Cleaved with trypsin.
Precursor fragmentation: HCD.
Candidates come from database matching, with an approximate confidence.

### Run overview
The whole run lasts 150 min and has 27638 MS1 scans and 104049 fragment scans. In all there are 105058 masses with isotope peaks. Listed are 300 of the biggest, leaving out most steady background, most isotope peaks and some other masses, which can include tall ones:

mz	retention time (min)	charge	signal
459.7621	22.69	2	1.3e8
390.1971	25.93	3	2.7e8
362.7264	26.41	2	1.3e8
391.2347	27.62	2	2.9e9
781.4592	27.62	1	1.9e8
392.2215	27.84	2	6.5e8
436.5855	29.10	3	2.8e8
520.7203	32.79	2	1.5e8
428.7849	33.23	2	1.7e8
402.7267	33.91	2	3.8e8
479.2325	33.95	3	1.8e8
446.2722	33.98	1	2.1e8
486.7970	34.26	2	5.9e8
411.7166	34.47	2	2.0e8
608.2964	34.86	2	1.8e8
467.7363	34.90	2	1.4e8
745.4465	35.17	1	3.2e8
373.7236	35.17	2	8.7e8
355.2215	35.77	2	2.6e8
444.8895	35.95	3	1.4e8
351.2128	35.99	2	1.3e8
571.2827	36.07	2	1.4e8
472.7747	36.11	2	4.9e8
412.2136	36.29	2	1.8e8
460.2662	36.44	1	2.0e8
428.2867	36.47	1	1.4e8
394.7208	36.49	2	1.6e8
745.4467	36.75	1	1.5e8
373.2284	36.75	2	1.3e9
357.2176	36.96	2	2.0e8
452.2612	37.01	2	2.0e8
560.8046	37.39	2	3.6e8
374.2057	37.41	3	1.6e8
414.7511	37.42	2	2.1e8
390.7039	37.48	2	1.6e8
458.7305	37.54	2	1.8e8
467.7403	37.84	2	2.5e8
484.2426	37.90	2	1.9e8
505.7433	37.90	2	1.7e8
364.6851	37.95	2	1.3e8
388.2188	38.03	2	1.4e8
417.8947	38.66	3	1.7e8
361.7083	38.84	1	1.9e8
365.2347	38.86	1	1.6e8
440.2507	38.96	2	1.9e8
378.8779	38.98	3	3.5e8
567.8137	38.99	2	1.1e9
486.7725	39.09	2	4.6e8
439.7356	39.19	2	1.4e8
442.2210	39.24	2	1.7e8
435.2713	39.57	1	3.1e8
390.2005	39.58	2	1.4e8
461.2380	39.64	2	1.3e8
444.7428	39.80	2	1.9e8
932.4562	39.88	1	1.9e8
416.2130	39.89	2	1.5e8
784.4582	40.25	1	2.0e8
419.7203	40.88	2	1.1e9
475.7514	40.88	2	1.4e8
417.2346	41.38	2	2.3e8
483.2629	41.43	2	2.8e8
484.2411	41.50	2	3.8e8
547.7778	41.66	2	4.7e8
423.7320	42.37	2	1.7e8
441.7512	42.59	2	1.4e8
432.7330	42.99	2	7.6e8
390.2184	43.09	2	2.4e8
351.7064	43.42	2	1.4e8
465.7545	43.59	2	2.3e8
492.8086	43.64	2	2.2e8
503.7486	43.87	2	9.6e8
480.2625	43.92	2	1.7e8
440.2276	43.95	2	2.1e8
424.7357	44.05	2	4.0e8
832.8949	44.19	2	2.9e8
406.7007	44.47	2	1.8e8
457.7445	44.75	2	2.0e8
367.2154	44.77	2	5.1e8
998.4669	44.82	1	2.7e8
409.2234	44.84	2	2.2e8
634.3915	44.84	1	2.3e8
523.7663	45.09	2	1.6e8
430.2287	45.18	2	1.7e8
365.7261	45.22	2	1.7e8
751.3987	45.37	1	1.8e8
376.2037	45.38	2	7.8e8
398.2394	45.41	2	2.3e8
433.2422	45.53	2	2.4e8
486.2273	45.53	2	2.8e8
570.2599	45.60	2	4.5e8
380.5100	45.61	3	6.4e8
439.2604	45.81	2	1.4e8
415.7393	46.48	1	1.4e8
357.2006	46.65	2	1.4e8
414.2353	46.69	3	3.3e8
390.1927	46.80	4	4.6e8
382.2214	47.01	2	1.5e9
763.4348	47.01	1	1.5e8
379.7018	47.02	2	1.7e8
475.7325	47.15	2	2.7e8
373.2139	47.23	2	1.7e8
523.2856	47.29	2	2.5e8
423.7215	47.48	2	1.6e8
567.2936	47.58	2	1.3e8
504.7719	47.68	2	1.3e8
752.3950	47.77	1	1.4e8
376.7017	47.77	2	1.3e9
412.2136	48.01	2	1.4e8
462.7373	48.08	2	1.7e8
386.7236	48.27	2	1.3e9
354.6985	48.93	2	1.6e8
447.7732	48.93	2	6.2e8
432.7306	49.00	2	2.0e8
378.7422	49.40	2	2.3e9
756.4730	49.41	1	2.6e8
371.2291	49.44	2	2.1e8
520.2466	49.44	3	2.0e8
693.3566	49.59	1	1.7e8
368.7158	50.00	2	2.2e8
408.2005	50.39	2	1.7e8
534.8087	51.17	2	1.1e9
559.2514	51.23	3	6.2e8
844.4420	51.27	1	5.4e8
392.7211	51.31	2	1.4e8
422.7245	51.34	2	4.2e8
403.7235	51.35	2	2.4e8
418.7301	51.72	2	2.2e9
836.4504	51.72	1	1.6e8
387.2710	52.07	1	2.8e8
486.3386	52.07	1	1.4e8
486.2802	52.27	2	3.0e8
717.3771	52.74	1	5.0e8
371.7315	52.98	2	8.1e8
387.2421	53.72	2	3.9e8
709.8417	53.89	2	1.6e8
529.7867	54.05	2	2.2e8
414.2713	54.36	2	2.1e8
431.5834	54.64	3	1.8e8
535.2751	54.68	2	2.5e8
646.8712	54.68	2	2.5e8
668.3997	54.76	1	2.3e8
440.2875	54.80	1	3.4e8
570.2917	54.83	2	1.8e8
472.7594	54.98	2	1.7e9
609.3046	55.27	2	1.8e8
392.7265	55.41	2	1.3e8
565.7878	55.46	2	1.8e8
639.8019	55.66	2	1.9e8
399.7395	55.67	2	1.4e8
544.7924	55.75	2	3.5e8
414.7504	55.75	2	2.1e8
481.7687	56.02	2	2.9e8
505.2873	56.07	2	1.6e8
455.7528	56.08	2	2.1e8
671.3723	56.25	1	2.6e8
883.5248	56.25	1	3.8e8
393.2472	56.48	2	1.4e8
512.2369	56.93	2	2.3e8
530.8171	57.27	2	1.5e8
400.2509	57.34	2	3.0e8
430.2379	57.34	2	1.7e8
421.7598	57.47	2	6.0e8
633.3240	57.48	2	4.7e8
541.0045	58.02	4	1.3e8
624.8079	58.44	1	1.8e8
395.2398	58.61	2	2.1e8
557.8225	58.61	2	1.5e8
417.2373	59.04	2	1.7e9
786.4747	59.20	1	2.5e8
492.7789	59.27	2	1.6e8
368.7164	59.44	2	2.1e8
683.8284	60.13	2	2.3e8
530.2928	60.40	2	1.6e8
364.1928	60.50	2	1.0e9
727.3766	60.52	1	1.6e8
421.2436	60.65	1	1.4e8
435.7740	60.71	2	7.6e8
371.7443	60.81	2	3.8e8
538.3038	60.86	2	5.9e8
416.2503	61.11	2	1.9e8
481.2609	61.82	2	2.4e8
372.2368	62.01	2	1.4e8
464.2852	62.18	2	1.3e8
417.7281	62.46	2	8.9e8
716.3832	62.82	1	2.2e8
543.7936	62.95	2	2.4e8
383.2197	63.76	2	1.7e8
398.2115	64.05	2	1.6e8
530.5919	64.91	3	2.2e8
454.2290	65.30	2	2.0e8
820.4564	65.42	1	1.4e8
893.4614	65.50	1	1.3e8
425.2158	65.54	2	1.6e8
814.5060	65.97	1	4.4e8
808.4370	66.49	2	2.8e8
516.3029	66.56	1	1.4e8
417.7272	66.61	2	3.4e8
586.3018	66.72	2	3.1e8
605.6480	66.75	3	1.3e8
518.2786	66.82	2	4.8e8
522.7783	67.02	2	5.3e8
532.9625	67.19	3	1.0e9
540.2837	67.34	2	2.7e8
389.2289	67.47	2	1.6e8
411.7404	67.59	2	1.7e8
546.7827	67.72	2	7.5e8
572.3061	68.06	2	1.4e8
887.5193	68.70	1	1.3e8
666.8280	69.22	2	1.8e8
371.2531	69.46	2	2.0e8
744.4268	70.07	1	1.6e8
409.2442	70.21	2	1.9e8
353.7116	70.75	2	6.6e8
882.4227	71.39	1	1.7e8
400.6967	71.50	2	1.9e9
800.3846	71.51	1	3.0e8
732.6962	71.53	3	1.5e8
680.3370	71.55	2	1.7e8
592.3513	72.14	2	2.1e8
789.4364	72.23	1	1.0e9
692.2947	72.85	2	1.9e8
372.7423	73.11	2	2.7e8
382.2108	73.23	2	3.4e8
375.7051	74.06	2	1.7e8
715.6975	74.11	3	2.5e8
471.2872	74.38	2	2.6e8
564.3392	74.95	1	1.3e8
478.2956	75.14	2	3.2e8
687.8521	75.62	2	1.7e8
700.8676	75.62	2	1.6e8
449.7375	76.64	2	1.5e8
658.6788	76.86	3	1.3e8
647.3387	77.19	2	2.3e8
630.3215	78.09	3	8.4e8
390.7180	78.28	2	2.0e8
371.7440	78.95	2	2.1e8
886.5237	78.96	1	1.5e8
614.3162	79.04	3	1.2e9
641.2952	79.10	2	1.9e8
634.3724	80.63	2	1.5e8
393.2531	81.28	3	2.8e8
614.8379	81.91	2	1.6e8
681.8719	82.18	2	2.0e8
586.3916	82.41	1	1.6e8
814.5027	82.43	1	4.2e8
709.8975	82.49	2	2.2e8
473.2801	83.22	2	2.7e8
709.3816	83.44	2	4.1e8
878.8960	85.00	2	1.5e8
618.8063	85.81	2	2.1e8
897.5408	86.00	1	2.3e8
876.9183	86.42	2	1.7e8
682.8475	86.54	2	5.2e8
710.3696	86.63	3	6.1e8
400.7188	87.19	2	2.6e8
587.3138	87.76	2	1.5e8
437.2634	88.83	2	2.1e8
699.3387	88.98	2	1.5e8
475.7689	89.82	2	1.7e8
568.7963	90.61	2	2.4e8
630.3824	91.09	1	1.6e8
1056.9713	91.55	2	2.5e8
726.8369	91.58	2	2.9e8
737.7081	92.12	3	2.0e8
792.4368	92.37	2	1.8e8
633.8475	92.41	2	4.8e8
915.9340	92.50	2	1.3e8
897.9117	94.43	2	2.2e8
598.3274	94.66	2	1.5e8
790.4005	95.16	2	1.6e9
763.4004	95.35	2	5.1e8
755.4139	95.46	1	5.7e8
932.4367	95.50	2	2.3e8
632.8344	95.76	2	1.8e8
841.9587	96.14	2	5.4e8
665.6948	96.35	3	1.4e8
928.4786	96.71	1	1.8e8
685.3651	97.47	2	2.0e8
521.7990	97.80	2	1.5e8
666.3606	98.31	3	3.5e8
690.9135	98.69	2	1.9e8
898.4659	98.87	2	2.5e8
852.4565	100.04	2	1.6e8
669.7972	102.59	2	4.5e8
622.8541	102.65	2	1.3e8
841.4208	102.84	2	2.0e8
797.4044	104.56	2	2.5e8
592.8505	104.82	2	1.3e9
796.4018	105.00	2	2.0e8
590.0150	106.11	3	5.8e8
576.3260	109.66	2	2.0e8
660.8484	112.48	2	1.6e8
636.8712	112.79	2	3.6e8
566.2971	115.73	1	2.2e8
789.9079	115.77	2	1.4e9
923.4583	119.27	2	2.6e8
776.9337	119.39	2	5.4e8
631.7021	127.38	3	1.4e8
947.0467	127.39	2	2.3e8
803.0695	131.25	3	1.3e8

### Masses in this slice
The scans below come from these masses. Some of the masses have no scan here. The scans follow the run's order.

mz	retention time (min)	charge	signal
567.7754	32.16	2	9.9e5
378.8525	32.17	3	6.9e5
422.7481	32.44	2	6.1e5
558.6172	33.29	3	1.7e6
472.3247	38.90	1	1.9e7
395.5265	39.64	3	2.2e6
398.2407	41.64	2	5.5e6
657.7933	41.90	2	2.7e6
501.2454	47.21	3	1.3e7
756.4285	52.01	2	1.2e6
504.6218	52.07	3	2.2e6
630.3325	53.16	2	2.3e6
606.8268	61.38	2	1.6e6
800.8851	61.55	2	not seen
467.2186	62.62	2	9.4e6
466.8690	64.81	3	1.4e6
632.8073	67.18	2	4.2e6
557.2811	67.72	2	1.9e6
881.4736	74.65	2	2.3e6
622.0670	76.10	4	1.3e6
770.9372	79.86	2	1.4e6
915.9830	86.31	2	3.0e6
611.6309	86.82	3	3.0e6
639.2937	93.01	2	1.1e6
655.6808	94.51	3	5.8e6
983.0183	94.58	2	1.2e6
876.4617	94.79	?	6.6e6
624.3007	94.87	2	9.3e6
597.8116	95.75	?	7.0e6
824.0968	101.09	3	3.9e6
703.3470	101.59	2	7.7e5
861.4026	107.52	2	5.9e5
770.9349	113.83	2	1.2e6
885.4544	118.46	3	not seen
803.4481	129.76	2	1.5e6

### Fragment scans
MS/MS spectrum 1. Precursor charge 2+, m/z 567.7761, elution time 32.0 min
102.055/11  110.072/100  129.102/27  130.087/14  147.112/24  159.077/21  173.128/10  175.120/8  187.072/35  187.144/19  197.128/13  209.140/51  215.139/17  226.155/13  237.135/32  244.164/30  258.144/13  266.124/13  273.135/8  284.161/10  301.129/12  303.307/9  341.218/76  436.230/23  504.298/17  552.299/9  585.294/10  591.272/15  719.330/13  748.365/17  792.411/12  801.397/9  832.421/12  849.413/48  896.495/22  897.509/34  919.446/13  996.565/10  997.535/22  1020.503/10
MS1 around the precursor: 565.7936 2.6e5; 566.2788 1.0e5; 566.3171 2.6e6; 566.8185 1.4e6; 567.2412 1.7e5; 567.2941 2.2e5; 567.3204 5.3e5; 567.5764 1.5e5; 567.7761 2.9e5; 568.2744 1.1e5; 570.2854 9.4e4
Peptide call: DAVTYTEHAK
Probability: 90%
Annotated peaks: imm E (102.06); imm H (110.07); y1-H2O (129.10); y1-NH3 (130.09); y1 (147.11); a2 (159.08); b2 (187.07); a3 (258.14); y6 (748.37); y7 (849.41)

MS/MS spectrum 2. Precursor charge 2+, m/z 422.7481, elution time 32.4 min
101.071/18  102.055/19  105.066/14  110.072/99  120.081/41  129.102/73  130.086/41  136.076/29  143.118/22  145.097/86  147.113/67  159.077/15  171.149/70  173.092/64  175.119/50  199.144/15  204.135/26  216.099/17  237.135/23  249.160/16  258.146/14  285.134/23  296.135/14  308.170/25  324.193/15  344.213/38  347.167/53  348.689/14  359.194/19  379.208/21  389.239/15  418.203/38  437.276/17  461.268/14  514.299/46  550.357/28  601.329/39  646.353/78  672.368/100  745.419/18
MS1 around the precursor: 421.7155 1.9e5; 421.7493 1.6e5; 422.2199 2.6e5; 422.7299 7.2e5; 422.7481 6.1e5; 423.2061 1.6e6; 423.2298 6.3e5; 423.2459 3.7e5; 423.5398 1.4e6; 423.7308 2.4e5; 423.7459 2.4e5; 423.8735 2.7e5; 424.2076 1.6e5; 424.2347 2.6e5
Peptide call: VVGQSGLGK
Probability: 99%
Annotated peaks: imm Q (101.07); y1-H2O (129.10); y1-NH3 (130.09); y1 (147.11); a2 (171.15); b2 (199.14); y2 (204.14); int. SGL (258.15); y5 (461.27); y7 (646.35); y8 (745.42)

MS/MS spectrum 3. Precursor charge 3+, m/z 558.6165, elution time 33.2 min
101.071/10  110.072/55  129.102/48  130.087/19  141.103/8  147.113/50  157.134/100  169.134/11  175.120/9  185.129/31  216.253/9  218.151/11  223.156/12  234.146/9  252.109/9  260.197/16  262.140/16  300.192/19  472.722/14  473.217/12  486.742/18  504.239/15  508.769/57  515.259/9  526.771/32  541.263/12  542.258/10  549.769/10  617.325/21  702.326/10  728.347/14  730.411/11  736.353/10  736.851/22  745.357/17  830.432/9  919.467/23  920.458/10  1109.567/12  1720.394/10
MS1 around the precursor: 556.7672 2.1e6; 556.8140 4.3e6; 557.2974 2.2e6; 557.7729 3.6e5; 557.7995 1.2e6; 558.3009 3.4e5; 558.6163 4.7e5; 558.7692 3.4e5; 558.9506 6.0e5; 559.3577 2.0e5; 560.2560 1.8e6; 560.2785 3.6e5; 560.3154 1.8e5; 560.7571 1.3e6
Peptide call: AIENHHNQLLNQDK
Probability: 99%
Annotated peaks: imm Q (101.07); imm H (110.07); y1-H2O (129.10); y1-NH3 (130.09); y1 (147.11); a2 (157.13); b2 (185.13); int. NH (252.11); y2 (262.14); b8^2 (472.72); y4 (504.24); y5 (617.33); b6 (702.33); y6 (730.41); y12-H2O^2 (736.35); y12-NH3^2 (736.85); y12^2 (745.36); y9 (1109.57)

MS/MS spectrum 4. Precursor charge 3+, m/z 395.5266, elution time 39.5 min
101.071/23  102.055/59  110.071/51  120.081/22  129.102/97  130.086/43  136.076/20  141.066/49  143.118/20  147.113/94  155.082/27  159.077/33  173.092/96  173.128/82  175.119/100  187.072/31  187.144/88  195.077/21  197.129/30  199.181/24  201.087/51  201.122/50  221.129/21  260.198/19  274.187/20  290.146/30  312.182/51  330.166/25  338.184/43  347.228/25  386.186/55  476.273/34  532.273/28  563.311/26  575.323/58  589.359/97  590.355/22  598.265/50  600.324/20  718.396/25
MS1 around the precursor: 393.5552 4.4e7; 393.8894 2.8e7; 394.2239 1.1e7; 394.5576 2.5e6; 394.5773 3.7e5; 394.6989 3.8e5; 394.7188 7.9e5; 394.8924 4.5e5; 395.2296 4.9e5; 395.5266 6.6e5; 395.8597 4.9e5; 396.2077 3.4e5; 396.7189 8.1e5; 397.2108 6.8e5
Peptide call: ADLSSINGDHR
Probability: 90%
Annotated peaks: imm H (110.07); a2 (159.08); y1 (175.12); b2 (187.07); y2 (312.18); y5 (598.27)

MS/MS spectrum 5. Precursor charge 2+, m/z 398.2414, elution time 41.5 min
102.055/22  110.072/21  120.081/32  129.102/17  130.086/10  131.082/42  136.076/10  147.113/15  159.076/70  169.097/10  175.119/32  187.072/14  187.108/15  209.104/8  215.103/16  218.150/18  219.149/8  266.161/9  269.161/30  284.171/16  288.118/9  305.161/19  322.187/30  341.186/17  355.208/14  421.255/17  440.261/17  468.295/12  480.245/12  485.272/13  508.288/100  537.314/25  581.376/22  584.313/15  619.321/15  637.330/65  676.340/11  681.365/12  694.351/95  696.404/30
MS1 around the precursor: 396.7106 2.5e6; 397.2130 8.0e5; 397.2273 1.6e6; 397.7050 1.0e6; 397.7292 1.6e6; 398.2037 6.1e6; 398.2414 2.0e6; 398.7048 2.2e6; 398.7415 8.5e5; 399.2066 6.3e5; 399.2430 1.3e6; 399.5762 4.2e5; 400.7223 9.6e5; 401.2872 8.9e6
Peptide call: VDLLAHK
Probability: 99%
Annotated peaks: imm H (110.07); y1-H2O (129.10); y1-NH3 (130.09); y1 (147.11); a2 (187.11); b2 (215.10); y2-H2O (266.16); y2 (284.17); y3 (355.21); y4 (468.30); y5 (581.38); y6 (696.40)
Probable second peptide in the scan: TGESVFR/2 at m/z 398.20, with b2 (159.08); y1 (175.12); b3 (288.12); y2 (322.19); y3 (421.26); y4 (508.29); y5 (637.33); y6 (694.35)

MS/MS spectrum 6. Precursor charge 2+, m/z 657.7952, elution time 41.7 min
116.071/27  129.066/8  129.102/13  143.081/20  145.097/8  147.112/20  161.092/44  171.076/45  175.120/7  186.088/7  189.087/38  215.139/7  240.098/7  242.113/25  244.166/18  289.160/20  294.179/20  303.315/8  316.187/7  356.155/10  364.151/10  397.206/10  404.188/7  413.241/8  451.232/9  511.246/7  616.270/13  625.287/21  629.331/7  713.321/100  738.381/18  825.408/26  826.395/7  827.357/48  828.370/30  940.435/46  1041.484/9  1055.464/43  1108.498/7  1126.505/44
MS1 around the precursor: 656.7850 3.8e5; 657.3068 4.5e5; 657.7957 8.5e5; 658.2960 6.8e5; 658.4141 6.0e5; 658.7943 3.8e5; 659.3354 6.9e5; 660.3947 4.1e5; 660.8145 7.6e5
Peptide call: STADDSLNNSYK
Probability: 99%
Annotated peaks: y1-H2O (129.10); y1 (147.11); a2 (161.09); b2-H2O (171.08); b2 (189.09); b3-H2O (242.11); y3 (397.21); y4 (511.25); y5 (625.29); y6 (738.38); y7 (825.41); y8 (940.44); y9 (1055.46); y10-H2O (1108.50); y10 (1126.51)

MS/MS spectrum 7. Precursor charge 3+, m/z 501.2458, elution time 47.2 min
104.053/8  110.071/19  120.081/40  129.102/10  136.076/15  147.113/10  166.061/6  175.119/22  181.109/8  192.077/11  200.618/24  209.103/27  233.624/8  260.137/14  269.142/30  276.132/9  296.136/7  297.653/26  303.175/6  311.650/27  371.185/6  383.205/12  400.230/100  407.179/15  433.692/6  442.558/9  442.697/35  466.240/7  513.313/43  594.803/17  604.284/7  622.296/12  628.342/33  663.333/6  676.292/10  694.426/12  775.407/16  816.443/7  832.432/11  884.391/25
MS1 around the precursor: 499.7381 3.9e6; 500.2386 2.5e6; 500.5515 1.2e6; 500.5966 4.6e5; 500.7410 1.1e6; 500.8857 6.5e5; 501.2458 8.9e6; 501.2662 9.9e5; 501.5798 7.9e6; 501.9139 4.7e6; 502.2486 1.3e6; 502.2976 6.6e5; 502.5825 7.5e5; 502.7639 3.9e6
Peptide call: unidentified

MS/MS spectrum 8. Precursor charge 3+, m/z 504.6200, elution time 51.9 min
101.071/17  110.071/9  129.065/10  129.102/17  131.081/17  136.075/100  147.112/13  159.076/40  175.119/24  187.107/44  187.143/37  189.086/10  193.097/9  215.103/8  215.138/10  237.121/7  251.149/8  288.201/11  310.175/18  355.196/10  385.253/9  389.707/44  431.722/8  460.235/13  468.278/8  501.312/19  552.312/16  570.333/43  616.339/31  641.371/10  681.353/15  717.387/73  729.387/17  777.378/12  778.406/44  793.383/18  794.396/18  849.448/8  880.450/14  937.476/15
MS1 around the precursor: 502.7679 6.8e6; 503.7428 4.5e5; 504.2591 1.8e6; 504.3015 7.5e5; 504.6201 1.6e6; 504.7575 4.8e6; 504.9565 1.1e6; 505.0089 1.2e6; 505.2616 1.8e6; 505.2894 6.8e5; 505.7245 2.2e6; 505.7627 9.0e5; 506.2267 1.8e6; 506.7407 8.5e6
Peptide call: KEIVVSNTAGGAPLR
Probability: 90%
Annotated peaks: y1 (175.12); y2 (288.20); y3 (385.25); y6 (570.33); y7 (641.37)

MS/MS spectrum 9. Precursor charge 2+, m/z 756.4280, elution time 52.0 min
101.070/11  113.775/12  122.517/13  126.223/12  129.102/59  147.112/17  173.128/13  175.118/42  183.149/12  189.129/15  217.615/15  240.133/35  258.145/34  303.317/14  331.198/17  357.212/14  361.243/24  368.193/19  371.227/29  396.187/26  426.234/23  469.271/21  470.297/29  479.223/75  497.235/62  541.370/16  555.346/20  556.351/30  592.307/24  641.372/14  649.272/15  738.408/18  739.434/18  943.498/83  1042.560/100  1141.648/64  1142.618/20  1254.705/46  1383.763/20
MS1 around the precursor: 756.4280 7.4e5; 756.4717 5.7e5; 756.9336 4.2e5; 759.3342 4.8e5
Peptide call: KEIVVSNTAGGAPLR
Probability: 99%
Annotated peaks: y1 (175.12); b2-H2O (240.13); b2 (258.15); b3 (371.23); b4 (470.30); y7 (641.37); y10 (943.50); y11 (1042.56); y12 (1141.65); y13 (1254.71); y14 (1383.76)

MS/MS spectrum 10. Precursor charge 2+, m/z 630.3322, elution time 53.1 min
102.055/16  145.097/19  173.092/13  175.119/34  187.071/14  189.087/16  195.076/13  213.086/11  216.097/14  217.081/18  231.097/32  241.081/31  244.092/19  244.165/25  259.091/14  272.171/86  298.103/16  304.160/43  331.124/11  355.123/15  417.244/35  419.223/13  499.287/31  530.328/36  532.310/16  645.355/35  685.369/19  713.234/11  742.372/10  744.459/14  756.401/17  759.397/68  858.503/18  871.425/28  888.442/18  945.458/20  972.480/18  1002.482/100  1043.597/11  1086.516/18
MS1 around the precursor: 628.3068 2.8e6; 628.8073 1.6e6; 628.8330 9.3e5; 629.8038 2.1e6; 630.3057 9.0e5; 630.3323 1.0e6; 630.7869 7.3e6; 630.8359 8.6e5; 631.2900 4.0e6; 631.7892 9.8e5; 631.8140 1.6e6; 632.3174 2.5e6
Peptide call: SENANIVINSAK
Probability: 90%
Annotated peaks: imm E (102.06); a2 (189.09); b2 (217.08); b3 (331.12); y4 (419.22); y5 (532.31); y7 (744.46); y8 (858.50)

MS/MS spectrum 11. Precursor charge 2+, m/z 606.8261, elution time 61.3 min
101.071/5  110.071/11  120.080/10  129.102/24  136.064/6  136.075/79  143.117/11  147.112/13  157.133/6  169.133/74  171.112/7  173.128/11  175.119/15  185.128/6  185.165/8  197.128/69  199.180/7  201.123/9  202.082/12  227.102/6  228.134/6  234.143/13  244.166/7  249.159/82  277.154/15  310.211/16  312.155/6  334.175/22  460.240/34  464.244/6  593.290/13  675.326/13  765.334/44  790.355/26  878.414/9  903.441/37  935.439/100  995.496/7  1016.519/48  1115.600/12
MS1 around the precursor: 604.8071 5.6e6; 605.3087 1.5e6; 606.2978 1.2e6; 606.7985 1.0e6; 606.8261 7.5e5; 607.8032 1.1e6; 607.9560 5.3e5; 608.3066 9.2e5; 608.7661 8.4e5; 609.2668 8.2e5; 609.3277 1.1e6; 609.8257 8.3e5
Peptide call: PVIIDTNPESK
Probability: 99%
Annotated peaks: y1-H2O (129.10); y1 (147.11); a2 (169.13); b2 (197.13); y2 (234.14); b3 (310.21); y4 (460.24); y6 (675.33); y7 (790.36); y8 (903.44); y9 (1016.52); y10 (1115.60)

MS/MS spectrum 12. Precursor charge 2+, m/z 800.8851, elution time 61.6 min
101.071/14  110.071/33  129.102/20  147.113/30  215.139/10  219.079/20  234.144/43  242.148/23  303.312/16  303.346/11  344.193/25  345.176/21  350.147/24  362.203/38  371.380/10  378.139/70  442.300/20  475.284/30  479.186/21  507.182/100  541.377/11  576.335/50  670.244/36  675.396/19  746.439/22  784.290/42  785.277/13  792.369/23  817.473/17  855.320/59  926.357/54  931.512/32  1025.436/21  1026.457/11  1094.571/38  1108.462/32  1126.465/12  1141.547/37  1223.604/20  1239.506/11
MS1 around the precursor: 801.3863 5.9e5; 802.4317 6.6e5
Peptide call: [Gln->pyro-Glu]-QEHEYNAAVTIQSK
Probability: 99%
Annotated peaks: imm Q (101.07); imm H (110.07); y1-H2O (129.10); y1 (147.11); int. TI (215.14); y2 (234.14); int. IQ (242.15); y3-H2O (344.19); y3-NH3 (345.18); a3 (350.15); y3 (362.20); b3 (378.14); y4 (475.28); a4 (479.19); b4 (507.18); y5 (576.34); b5 (670.24); y6 (675.40); y7 (746.44); b6 (784.29); parent-NH3^2 (792.37); y8 (817.47); b7 (855.32); b8 (926.36); y9 (931.51); b9 (1025.44); y10 (1094.57); b10-H2O (1108.46); b10 (1126.47); y11 (1223.60)

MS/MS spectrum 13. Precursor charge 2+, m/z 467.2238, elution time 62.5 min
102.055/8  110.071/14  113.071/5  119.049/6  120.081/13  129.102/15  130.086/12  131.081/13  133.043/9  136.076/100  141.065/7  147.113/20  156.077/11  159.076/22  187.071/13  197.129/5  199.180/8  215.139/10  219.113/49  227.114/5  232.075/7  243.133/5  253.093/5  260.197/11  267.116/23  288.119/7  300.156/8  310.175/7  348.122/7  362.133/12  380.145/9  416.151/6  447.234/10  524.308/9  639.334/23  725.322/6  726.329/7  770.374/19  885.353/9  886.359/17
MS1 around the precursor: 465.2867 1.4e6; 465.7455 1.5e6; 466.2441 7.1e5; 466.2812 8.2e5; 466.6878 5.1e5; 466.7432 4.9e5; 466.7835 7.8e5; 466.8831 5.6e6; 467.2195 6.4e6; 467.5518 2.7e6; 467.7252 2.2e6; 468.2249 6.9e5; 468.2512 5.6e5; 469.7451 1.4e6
Peptide call: YMDTYLK
Probability: 99%
Annotated peaks: y1-H2O (129.10); y1-NH3 (130.09); imm Y (136.08); y1 (147.11); y2 (260.20); a2 (267.12); int. MDT (348.12); int. DTY-H2O (362.13); int. DTY (380.15); y4 (524.31); y5 (639.33); y6 (770.37)

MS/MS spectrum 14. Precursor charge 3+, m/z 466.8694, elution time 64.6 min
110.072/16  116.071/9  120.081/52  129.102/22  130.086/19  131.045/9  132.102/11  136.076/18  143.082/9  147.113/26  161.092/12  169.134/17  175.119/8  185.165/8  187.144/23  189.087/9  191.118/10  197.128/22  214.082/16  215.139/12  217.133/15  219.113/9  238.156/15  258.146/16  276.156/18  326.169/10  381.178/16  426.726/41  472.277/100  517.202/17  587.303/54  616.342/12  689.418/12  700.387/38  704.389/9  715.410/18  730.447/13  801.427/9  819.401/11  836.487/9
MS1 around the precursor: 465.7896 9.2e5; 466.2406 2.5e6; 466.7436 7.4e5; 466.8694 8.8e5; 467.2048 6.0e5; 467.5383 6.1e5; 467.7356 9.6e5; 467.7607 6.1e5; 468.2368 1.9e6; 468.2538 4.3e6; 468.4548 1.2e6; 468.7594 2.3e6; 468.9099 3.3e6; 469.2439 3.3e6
Peptide call: DVHDGHEENFSI
Probability: 55%
Also possible: TIQYEDEDEEK - 25%; something else - 20%
Annotated peaks for the leading candidate: imm H (110.07); imm F (120.08); y1 (132.10); b9^2 (517.20)

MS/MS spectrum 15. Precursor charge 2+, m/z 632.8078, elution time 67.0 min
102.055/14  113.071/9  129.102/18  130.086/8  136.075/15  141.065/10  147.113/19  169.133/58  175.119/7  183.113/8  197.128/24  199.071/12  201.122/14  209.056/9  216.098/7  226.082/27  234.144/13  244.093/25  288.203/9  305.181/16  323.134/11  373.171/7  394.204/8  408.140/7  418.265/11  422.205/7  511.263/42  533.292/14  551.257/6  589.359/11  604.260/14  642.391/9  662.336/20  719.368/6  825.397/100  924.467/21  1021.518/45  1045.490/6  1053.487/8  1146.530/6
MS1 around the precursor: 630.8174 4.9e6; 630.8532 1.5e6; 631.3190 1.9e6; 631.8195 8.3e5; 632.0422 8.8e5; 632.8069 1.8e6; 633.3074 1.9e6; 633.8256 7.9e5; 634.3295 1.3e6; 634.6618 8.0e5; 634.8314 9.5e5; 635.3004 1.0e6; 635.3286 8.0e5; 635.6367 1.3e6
Peptide call: ENPVYEDIASK
Probability: 99%
Annotated peaks: a1 (102.06); y1-H2O (129.10); y1-NH3 (130.09); imm Y (136.08); y1 (147.11); int. PV-CO (169.13); int. PV (197.13); a2 (216.10); b2-H2O (226.08); y2 (234.14); b2 (244.09); y3 (305.18); b3-H2O (323.13); int. YED (408.14); y4 (418.27); b4-H2O (422.21); y9^2 (511.26); y5 (533.29); int. PVYED (604.26); y6 (662.34); y7 (825.40); y8 (924.47); y9 (1021.52)

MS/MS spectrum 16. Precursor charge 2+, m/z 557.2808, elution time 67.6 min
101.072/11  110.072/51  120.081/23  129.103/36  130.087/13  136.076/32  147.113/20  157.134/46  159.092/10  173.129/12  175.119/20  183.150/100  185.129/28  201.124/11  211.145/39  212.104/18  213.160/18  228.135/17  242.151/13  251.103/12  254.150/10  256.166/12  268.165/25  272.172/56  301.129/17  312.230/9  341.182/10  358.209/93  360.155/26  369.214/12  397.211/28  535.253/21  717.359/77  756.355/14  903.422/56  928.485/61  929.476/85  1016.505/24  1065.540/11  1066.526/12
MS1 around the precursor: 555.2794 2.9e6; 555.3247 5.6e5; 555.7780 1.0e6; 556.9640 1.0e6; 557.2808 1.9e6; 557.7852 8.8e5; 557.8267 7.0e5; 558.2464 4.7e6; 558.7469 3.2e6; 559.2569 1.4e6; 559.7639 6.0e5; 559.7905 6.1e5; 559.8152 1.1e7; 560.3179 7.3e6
Peptide call: PLGEPFDPNK
Probability: 99%
Annotated peaks: imm F (120.08); y1-H2O (129.10); y1-NH3 (130.09); y1 (147.11); a2 (183.15); b2 (211.15); int. PN (212.10); b3 (268.17); y3-NH3 (341.18); y3 (358.21); int. PFD (360.16); a4 (369.21); b4 (397.21); y6 (717.36); b7 (756.36); y8 (903.42); y9 (1016.51)

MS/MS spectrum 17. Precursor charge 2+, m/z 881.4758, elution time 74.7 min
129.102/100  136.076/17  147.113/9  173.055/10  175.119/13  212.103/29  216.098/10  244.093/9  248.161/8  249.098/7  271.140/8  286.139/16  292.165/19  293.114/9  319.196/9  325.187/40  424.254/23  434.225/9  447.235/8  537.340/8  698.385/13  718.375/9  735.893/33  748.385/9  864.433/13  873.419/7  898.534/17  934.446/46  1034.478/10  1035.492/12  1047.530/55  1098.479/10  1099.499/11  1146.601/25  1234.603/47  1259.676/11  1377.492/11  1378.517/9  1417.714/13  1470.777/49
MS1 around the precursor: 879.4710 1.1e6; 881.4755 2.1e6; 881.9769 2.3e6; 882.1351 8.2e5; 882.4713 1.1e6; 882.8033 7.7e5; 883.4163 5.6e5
Peptide call: YKPNLVLGENSLDATK
Probability: 99%
Annotated peaks: y1-H2O (129.10); imm Y (136.08); y1 (147.11); int. PN (212.10); int. EN-CO (216.10); int. EN (244.09); y2 (248.16); b2 (292.17); y3 (319.20); int. PNL (325.19); int. PNLV (424.25); y4 (434.23); int. PNLVL (537.34); b6-NH3 (698.39); y14^2 (735.89); y7 (748.39); y9 (934.45); y10 (1047.53); y11 (1146.60); y12 (1259.68); y14 (1470.78)

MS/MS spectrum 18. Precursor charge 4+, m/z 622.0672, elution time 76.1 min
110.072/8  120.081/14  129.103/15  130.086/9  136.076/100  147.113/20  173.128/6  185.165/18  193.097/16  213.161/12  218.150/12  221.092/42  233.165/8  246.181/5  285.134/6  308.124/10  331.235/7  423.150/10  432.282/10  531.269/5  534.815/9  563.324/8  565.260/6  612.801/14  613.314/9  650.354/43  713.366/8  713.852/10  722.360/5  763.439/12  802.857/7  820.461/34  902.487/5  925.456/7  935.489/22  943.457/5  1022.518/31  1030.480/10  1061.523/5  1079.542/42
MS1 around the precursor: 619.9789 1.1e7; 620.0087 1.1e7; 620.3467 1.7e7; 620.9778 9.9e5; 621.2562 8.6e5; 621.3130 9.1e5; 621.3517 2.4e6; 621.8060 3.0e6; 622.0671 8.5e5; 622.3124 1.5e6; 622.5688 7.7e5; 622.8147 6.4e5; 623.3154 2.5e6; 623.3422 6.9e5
Peptide call: LVFHGGSGSTVQEFHTGIDNGVVK
Probability: 90%
Annotated peaks: imm H (110.07); imm F (120.08); y1-H2O (129.10); y1-NH3 (130.09); y1 (147.11); y3^2 (173.13); a2 (185.17); b2 (213.16); y2 (246.18); y13-H2O^2 (713.37); y13-NH3^2 (713.85); y13^2 (722.36); y9 (902.49); b10-H2O (925.46); b10 (943.46); y10-NH3 (1022.52)

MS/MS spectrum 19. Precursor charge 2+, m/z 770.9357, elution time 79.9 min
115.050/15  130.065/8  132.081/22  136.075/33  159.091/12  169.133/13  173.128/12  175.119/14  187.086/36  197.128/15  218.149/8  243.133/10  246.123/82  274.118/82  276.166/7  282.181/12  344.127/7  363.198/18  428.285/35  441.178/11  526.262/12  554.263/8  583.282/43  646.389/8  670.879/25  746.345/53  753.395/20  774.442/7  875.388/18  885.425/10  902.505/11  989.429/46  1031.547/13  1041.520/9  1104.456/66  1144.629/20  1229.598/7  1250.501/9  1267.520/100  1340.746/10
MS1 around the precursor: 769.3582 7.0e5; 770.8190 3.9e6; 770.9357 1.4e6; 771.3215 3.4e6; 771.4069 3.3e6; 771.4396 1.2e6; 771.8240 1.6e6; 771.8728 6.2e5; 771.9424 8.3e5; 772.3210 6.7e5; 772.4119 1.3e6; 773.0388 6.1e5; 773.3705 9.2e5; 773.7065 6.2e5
Peptide call: TVPVLEQQGTVITR
Probability: 90%
Annotated peaks: a2 (173.13); y1 (175.12); y2 (276.17); y6 (646.39); y12^2 (670.88); y7 (774.44); y8 (902.51); y9 (1031.55); y10 (1144.63); y12 (1340.75)

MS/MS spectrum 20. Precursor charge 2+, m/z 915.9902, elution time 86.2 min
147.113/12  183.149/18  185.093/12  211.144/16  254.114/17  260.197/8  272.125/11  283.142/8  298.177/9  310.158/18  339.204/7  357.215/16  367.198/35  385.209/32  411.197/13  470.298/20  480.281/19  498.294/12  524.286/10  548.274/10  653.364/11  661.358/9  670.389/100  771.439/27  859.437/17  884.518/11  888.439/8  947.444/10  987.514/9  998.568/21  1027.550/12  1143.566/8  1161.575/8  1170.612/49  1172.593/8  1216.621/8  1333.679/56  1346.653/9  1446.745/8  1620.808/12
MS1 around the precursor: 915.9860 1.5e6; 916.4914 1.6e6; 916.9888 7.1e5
Peptide call: IPSSIYGDNLTPANQIK
Probability: 90%
Annotated peaks: y1 (147.11); a2 (183.15); int. PS (185.09); b2 (211.14); int. PSS-H2O (254.11); y2 (260.20); int. PSS (272.13); int. PAN (283.14); b3 (298.18); a4 (357.22); b4-H2O (367.20); b4 (385.21); int. PANQ (411.20); a5 (470.30); b5-H2O (480.28); b5 (498.29); int. PANQI (524.29); int. PSSIY (548.27); y6-NH3 (653.36); b6 (661.36); y6 (670.39); y7 (771.44); y16^2 (859.44); y8 (884.52); b9 (947.44); y9 (998.57); b11-H2O (1143.57); b11 (1161.58); y11 (1170.61); y12 (1333.68); y13 (1446.75); y15 (1620.81)

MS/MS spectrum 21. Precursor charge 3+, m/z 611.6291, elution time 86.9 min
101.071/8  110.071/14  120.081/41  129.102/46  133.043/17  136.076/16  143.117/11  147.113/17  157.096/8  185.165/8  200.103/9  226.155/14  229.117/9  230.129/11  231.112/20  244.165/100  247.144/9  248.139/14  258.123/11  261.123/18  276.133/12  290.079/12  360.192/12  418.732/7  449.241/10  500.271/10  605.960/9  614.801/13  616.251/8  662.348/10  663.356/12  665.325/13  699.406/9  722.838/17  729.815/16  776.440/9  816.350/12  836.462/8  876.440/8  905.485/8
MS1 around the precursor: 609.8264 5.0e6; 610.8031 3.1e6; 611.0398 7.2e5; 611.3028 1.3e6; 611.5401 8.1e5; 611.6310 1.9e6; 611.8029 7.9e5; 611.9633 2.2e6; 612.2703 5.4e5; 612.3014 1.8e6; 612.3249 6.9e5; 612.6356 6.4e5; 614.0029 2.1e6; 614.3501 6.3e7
Peptide call: QFIDTGGDYHDLNLPK
Probability: 99%
Annotated peaks: a1 (101.07); imm H (110.07); imm F (120.08); y1-H2O (129.10); imm Y (136.08); y1 (147.11); y2-H2O (226.16); int. ID (229.12); y2 (244.17); a2 (248.14); b2-H2O (258.12); b2 (276.13); y7^2 (418.73); y8^2 (500.27); parent-NH3^3 (605.96); y11^2 (614.80); b11-H2O^2 (616.25); y12^2 (665.33); y6 (699.41); y13^2 (722.84); b13-H2O^2 (729.82); b8-H2O (816.35); y7 (836.46)

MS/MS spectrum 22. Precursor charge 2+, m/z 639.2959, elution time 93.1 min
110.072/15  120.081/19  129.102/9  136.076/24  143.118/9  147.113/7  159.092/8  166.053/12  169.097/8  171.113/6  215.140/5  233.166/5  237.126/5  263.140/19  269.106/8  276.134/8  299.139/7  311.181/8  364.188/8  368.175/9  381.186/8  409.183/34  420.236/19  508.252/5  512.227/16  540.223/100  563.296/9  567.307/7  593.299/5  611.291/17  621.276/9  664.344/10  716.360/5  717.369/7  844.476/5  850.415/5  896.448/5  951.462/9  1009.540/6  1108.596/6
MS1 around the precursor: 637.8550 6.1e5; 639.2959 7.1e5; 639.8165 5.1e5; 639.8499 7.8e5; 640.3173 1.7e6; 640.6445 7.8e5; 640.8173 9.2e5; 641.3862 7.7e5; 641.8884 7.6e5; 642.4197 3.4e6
Peptide call: YYTWAAEAFR
Probability: 75%
Also possible: something else - 25%
Annotated peaks: imm F (120.08); imm Y (136.08); imm W (159.09); a2 (299.14); y5 (593.30); y6 (664.34); y7 (850.42); y8 (951.46)

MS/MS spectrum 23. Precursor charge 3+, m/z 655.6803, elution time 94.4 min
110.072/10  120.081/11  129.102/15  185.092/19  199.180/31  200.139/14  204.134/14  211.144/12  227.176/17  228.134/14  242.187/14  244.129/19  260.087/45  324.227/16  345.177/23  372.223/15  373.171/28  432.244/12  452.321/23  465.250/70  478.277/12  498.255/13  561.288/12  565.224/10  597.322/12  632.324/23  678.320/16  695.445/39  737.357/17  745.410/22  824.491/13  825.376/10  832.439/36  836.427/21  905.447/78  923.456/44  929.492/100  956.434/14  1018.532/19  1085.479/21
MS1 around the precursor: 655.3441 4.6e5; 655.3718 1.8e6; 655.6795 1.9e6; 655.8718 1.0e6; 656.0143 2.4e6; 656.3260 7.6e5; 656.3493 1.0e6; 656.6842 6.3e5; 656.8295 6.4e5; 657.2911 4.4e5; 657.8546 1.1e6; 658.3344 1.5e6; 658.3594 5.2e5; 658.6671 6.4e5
Peptide call: NIIHSGDVSIPSLAEVEGK
Probability: 99%
Annotated peaks: imm H (110.07); y1-H2O (129.10); int. PS (185.09); int. II-CO (199.18); a2 (200.14); y2 (204.13); int. IP (211.14); int. II (227.18); b2 (228.13); int. SGD (260.09); y4 (432.24); y9^2 (465.25); b4 (478.28); int. PSLAE (498.26); y5 (561.29); int. PSLAEV (597.32); y6 (632.32); b7 (737.36); y7 (745.41); y8 (832.44); b8 (836.43); b9-H2O (905.45); b9 (923.46); y9 (929.49); b10-H2O (1018.53)

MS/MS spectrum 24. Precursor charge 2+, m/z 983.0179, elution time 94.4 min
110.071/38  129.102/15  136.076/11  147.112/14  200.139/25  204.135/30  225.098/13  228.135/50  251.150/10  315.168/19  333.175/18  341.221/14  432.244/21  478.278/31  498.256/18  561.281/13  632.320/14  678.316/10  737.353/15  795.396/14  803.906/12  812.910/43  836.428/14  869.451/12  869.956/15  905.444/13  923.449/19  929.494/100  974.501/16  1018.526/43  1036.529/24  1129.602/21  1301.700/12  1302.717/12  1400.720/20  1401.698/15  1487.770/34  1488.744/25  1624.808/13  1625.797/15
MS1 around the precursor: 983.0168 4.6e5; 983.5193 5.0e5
Same neutral mass as scan 23, in a different charge state and at about the same time. The peaks in common include scan 23's b7, b8, b9, y2, y4, y5, y6 and y9.
Peptide call: NIIHSGDVSIPSLAEVEGK
Probability: 99%
Annotated peaks: imm H (110.07); y1-H2O (129.10); y1 (147.11); a2 (200.14); y2 (204.14); int. HS (225.10); b2 (228.14); int. IH (251.15); y3-H2O (315.17); y3 (333.18); b3 (341.22); y4 (432.24); b4 (478.28); int. PSLAE (498.26); y5 (561.28); y6 (632.32); b7 (737.35); y16-H2O^2 (803.91); y16^2 (812.91); b8 (836.43); y17^2 (869.45); y17^2 iso1 (869.96); b9-H2O (905.44); b9 (923.45); y9 (929.49); parent-NH3^2 (974.50); b10-H2O (1018.53); b10 (1036.53); y11 (1129.60); y14 (1400.72); y15 (1487.77); y16 (1624.81)

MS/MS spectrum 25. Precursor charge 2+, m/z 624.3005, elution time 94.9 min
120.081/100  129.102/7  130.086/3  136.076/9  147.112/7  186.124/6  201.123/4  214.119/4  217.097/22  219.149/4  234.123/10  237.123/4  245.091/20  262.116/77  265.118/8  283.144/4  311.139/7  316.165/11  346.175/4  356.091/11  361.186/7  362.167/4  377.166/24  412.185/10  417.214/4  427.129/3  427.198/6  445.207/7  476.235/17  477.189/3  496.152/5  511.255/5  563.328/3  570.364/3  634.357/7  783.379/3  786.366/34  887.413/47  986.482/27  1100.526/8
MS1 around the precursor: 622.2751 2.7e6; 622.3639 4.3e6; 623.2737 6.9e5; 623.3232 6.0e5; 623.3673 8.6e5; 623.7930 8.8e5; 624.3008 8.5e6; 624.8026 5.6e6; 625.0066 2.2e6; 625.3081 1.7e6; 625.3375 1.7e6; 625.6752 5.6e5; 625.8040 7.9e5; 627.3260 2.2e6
Peptide call: FNVTYFVDDK
Probability: 99%
Annotated peaks: imm F (120.08); y1-H2O (129.10); y1-NH3 (130.09); imm Y (136.08); y1 (147.11); int. NV-CO (186.12); int. VT (201.12); int. NV (214.12); a2 (234.12); int. TY-CO (237.12); b2-NH3 (245.09); b2 (262.12); int. TY (265.12); int. YF-CO (283.14); int. YF (311.14); b3 (361.19); y3 (377.17); int. TYF (412.19); b4-NH3 (445.21); y4 (476.24); int. VTYF (511.26); y6 (786.37); y7 (887.41); y8 (986.48); y9 (1100.53)

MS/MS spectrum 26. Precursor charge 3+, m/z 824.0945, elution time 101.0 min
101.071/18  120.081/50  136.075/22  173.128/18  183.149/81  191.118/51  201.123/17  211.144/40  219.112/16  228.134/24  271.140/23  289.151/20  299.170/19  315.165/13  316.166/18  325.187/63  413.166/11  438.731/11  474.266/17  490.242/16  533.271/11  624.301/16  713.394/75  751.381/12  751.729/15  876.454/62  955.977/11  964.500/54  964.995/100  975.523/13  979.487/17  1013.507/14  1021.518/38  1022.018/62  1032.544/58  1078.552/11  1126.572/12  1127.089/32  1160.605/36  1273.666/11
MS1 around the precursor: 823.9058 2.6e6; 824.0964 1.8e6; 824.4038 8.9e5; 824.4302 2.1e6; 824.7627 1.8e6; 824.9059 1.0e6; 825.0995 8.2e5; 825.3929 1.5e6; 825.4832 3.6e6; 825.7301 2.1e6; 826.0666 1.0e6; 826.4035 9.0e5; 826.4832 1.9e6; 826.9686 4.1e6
Peptide call: AFPINPSDINQLQGVYPSRPEK
Probability: 90%
Annotated peaks: imm Q (101.07); imm F (120.08); imm Y (136.08); int. PI-CO (183.15); a2 (191.12); int. PI (211.14); b2 (219.11); int. IN (228.13); int. LQG (299.17); b3 (316.17); int. PIN (325.19); y7^2 (438.73); int. PINPSD (624.30); y6 (713.39); y7 (876.45); y17-NH3^2 (955.98); y17^2 (964.50); y17^2 iso1 (965.00); y8 (975.52); y18^2 (1021.52); y18^2 iso1 (1022.02); y9 (1032.54); y20^2 (1126.57); y10 (1160.61); y11 (1273.67)

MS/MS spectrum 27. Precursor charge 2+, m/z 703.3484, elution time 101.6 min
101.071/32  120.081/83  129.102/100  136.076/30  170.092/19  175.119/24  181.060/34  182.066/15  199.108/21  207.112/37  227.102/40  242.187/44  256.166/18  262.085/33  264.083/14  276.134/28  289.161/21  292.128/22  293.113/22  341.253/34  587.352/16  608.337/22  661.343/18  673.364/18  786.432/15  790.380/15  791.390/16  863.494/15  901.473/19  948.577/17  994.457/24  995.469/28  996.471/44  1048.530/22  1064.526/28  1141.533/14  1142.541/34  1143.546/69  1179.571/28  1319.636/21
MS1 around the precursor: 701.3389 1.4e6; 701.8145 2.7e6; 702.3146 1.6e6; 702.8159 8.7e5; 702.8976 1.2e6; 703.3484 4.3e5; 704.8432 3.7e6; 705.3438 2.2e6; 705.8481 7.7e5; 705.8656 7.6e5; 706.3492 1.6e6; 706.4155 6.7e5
Peptide call: PEMFDILQQER
Probability: 90%
Annotated peaks: imm Q (101.07); imm F (120.08); y1 (175.12); a2 (199.11); b2 (227.10); y5 (673.36); y6 (786.43); y7 (901.47); y8 (1048.53); y9 (1179.57)

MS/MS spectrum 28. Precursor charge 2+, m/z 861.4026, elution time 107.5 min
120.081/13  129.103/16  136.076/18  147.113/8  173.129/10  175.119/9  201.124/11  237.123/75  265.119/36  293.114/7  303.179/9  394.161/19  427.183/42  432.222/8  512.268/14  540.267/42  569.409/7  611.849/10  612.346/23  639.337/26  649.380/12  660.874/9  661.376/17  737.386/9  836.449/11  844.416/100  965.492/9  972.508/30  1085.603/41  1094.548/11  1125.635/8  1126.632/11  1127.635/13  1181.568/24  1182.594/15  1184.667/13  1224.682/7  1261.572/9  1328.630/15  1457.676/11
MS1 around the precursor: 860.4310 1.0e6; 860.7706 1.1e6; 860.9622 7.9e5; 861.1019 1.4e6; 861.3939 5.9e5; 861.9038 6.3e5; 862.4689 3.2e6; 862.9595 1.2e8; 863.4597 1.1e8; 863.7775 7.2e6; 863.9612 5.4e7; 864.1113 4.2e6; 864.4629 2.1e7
Peptide call: TYEFSEEVQDSLFK
Probability: 99%
Annotated peaks: imm F (120.08); y1-H2O (129.10); imm Y (136.08); y1 (147.11); a2 (237.12); b2 (265.12); b3 (394.16); y6 (737.39); y7 (836.45); y8 (965.49); y9 (1094.55); y10 (1181.57); y11 (1328.63); y12 (1457.68)

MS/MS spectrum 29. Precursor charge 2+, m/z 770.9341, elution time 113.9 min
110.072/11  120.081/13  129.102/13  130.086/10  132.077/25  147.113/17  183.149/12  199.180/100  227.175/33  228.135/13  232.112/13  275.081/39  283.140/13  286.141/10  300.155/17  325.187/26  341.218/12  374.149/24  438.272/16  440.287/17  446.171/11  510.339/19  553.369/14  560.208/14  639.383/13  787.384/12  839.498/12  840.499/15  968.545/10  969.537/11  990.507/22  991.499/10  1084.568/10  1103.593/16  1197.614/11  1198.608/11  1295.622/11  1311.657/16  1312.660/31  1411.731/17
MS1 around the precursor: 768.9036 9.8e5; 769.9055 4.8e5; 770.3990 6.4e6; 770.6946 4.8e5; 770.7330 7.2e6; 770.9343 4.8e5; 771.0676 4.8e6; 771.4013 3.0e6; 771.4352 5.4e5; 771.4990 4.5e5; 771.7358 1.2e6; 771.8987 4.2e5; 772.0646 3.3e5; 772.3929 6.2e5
Peptide call: PLNIIGTALLDGTDK
Probability: 90%
Annotated peaks: y1-H2O (129.10); y1-NH3 (130.09); y1 (147.11); a2 (183.15); b3 (325.19); b4 (438.27); y10 (990.51); y11 (1103.59)
Probable second peptide in the scan: LINC[Carbamidomethyl]VADIVNNDESIEHLLK/3 at m/z 770.40, with b2 (227.18); b3 (341.22); y4 (510.34); y5 (639.38); y7 (839.50); y8 (968.55); y10 (1197.61); y11 (1311.66)

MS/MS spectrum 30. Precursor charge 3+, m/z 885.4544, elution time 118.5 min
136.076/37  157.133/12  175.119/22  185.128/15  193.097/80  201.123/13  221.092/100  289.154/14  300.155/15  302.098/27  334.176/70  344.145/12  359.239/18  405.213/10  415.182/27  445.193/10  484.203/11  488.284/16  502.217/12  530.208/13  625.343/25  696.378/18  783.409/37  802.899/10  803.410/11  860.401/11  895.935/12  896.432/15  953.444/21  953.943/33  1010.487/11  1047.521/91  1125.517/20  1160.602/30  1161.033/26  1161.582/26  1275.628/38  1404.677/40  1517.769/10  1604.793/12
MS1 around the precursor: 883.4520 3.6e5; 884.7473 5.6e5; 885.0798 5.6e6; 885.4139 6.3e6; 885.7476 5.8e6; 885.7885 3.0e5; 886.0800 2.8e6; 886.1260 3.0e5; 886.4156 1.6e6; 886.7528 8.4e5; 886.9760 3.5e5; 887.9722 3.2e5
Peptide call: no peptide assigned

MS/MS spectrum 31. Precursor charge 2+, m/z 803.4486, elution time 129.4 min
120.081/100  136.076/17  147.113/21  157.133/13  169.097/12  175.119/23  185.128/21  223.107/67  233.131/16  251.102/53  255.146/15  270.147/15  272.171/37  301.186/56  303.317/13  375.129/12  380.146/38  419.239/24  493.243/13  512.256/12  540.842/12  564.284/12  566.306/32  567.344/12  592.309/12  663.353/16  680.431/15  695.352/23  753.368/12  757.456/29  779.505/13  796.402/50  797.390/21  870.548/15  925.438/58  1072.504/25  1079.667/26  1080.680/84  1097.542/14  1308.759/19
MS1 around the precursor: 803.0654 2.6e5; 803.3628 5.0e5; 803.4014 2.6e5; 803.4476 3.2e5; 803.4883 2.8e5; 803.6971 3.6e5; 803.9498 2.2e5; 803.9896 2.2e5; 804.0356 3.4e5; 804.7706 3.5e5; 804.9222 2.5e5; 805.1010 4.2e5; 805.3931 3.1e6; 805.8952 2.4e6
Peptide call: SYEFPATLIALVPGK
Probability: 35%
Also possible: something else - 65%
Annotated peaks: imm F (120.08); imm Y (136.08); y1 (147.11); a2 (223.11); b2 (251.10); y3 (301.19); b3 (380.15); y6-NH3 (567.34); y7-NH3 (680.43)

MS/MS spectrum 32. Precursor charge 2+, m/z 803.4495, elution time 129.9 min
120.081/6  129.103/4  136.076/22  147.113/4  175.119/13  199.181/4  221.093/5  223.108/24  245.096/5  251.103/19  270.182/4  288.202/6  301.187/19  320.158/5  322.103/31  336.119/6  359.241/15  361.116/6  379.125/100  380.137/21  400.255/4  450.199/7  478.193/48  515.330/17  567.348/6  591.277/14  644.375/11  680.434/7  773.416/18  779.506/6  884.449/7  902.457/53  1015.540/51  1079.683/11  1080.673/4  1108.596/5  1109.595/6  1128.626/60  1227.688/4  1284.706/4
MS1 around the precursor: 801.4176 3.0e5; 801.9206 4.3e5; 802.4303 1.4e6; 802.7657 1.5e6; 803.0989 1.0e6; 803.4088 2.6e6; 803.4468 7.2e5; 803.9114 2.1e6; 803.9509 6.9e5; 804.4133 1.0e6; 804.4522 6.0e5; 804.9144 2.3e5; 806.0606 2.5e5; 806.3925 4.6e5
Peptide call: SYEFPATLIALVPGK
Probability: 60%
Also possible: something else - 40%
Annotated peaks: imm F (120.08); y1-H2O (129.10); imm Y (136.08); y1 (147.11); a2 (223.11); b2 (251.10); y3 (301.19); y4 (400.26); y6-NH3 (567.35); y7-NH3 (680.43); y11 (1079.68)

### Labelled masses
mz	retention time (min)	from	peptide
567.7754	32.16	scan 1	DAVTYTEHAK
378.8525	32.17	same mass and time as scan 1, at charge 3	DAVTYTEHAK
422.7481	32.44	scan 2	VVGQSGLGK
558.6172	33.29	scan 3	AIENHHNQLLNQDK
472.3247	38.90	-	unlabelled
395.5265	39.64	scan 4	ADLSSINGDHR
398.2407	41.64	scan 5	VDLLAHK
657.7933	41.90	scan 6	STADDSLNNSYK
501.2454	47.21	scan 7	unlabelled
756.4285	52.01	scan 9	KEIVVSNTAGGAPLR
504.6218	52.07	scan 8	KEIVVSNTAGGAPLR
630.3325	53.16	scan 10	SENANIVINSAK
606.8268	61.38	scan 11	PVIIDTNPESK
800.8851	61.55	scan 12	[Gln->pyro-Glu]-QEHEYNAAVTIQSK
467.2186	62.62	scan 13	YMDTYLK
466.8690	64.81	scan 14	DVHDGHEENFSI (uncertain)
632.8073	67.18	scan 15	ENPVYEDIASK
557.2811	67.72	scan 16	PLGEPFDPNK
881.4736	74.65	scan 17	YKPNLVLGENSLDATK
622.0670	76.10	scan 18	LVFHGGSGSTVQEFHTGIDNGVVK
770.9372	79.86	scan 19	TVPVLEQQGTVITR
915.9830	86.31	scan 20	IPSSIYGDNLTPANQIK
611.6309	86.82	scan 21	QFIDTGGDYHDLNLPK
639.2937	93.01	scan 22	YYTWAAEAFR (uncertain)
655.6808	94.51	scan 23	NIIHSGDVSIPSLAEVEGK
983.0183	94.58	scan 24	NIIHSGDVSIPSLAEVEGK
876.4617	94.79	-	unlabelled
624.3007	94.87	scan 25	FNVTYFVDDK
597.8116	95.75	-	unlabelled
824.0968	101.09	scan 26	AFPINPSDINQLQGVYPSRPEK
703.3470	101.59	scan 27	PEMFDILQQER
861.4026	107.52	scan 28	TYEFSEEVQDSLFK
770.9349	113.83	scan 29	PLNIIGTALLDGTDK
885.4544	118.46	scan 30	unlabelled
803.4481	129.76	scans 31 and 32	SYEFPATLIALVPGK (uncertain)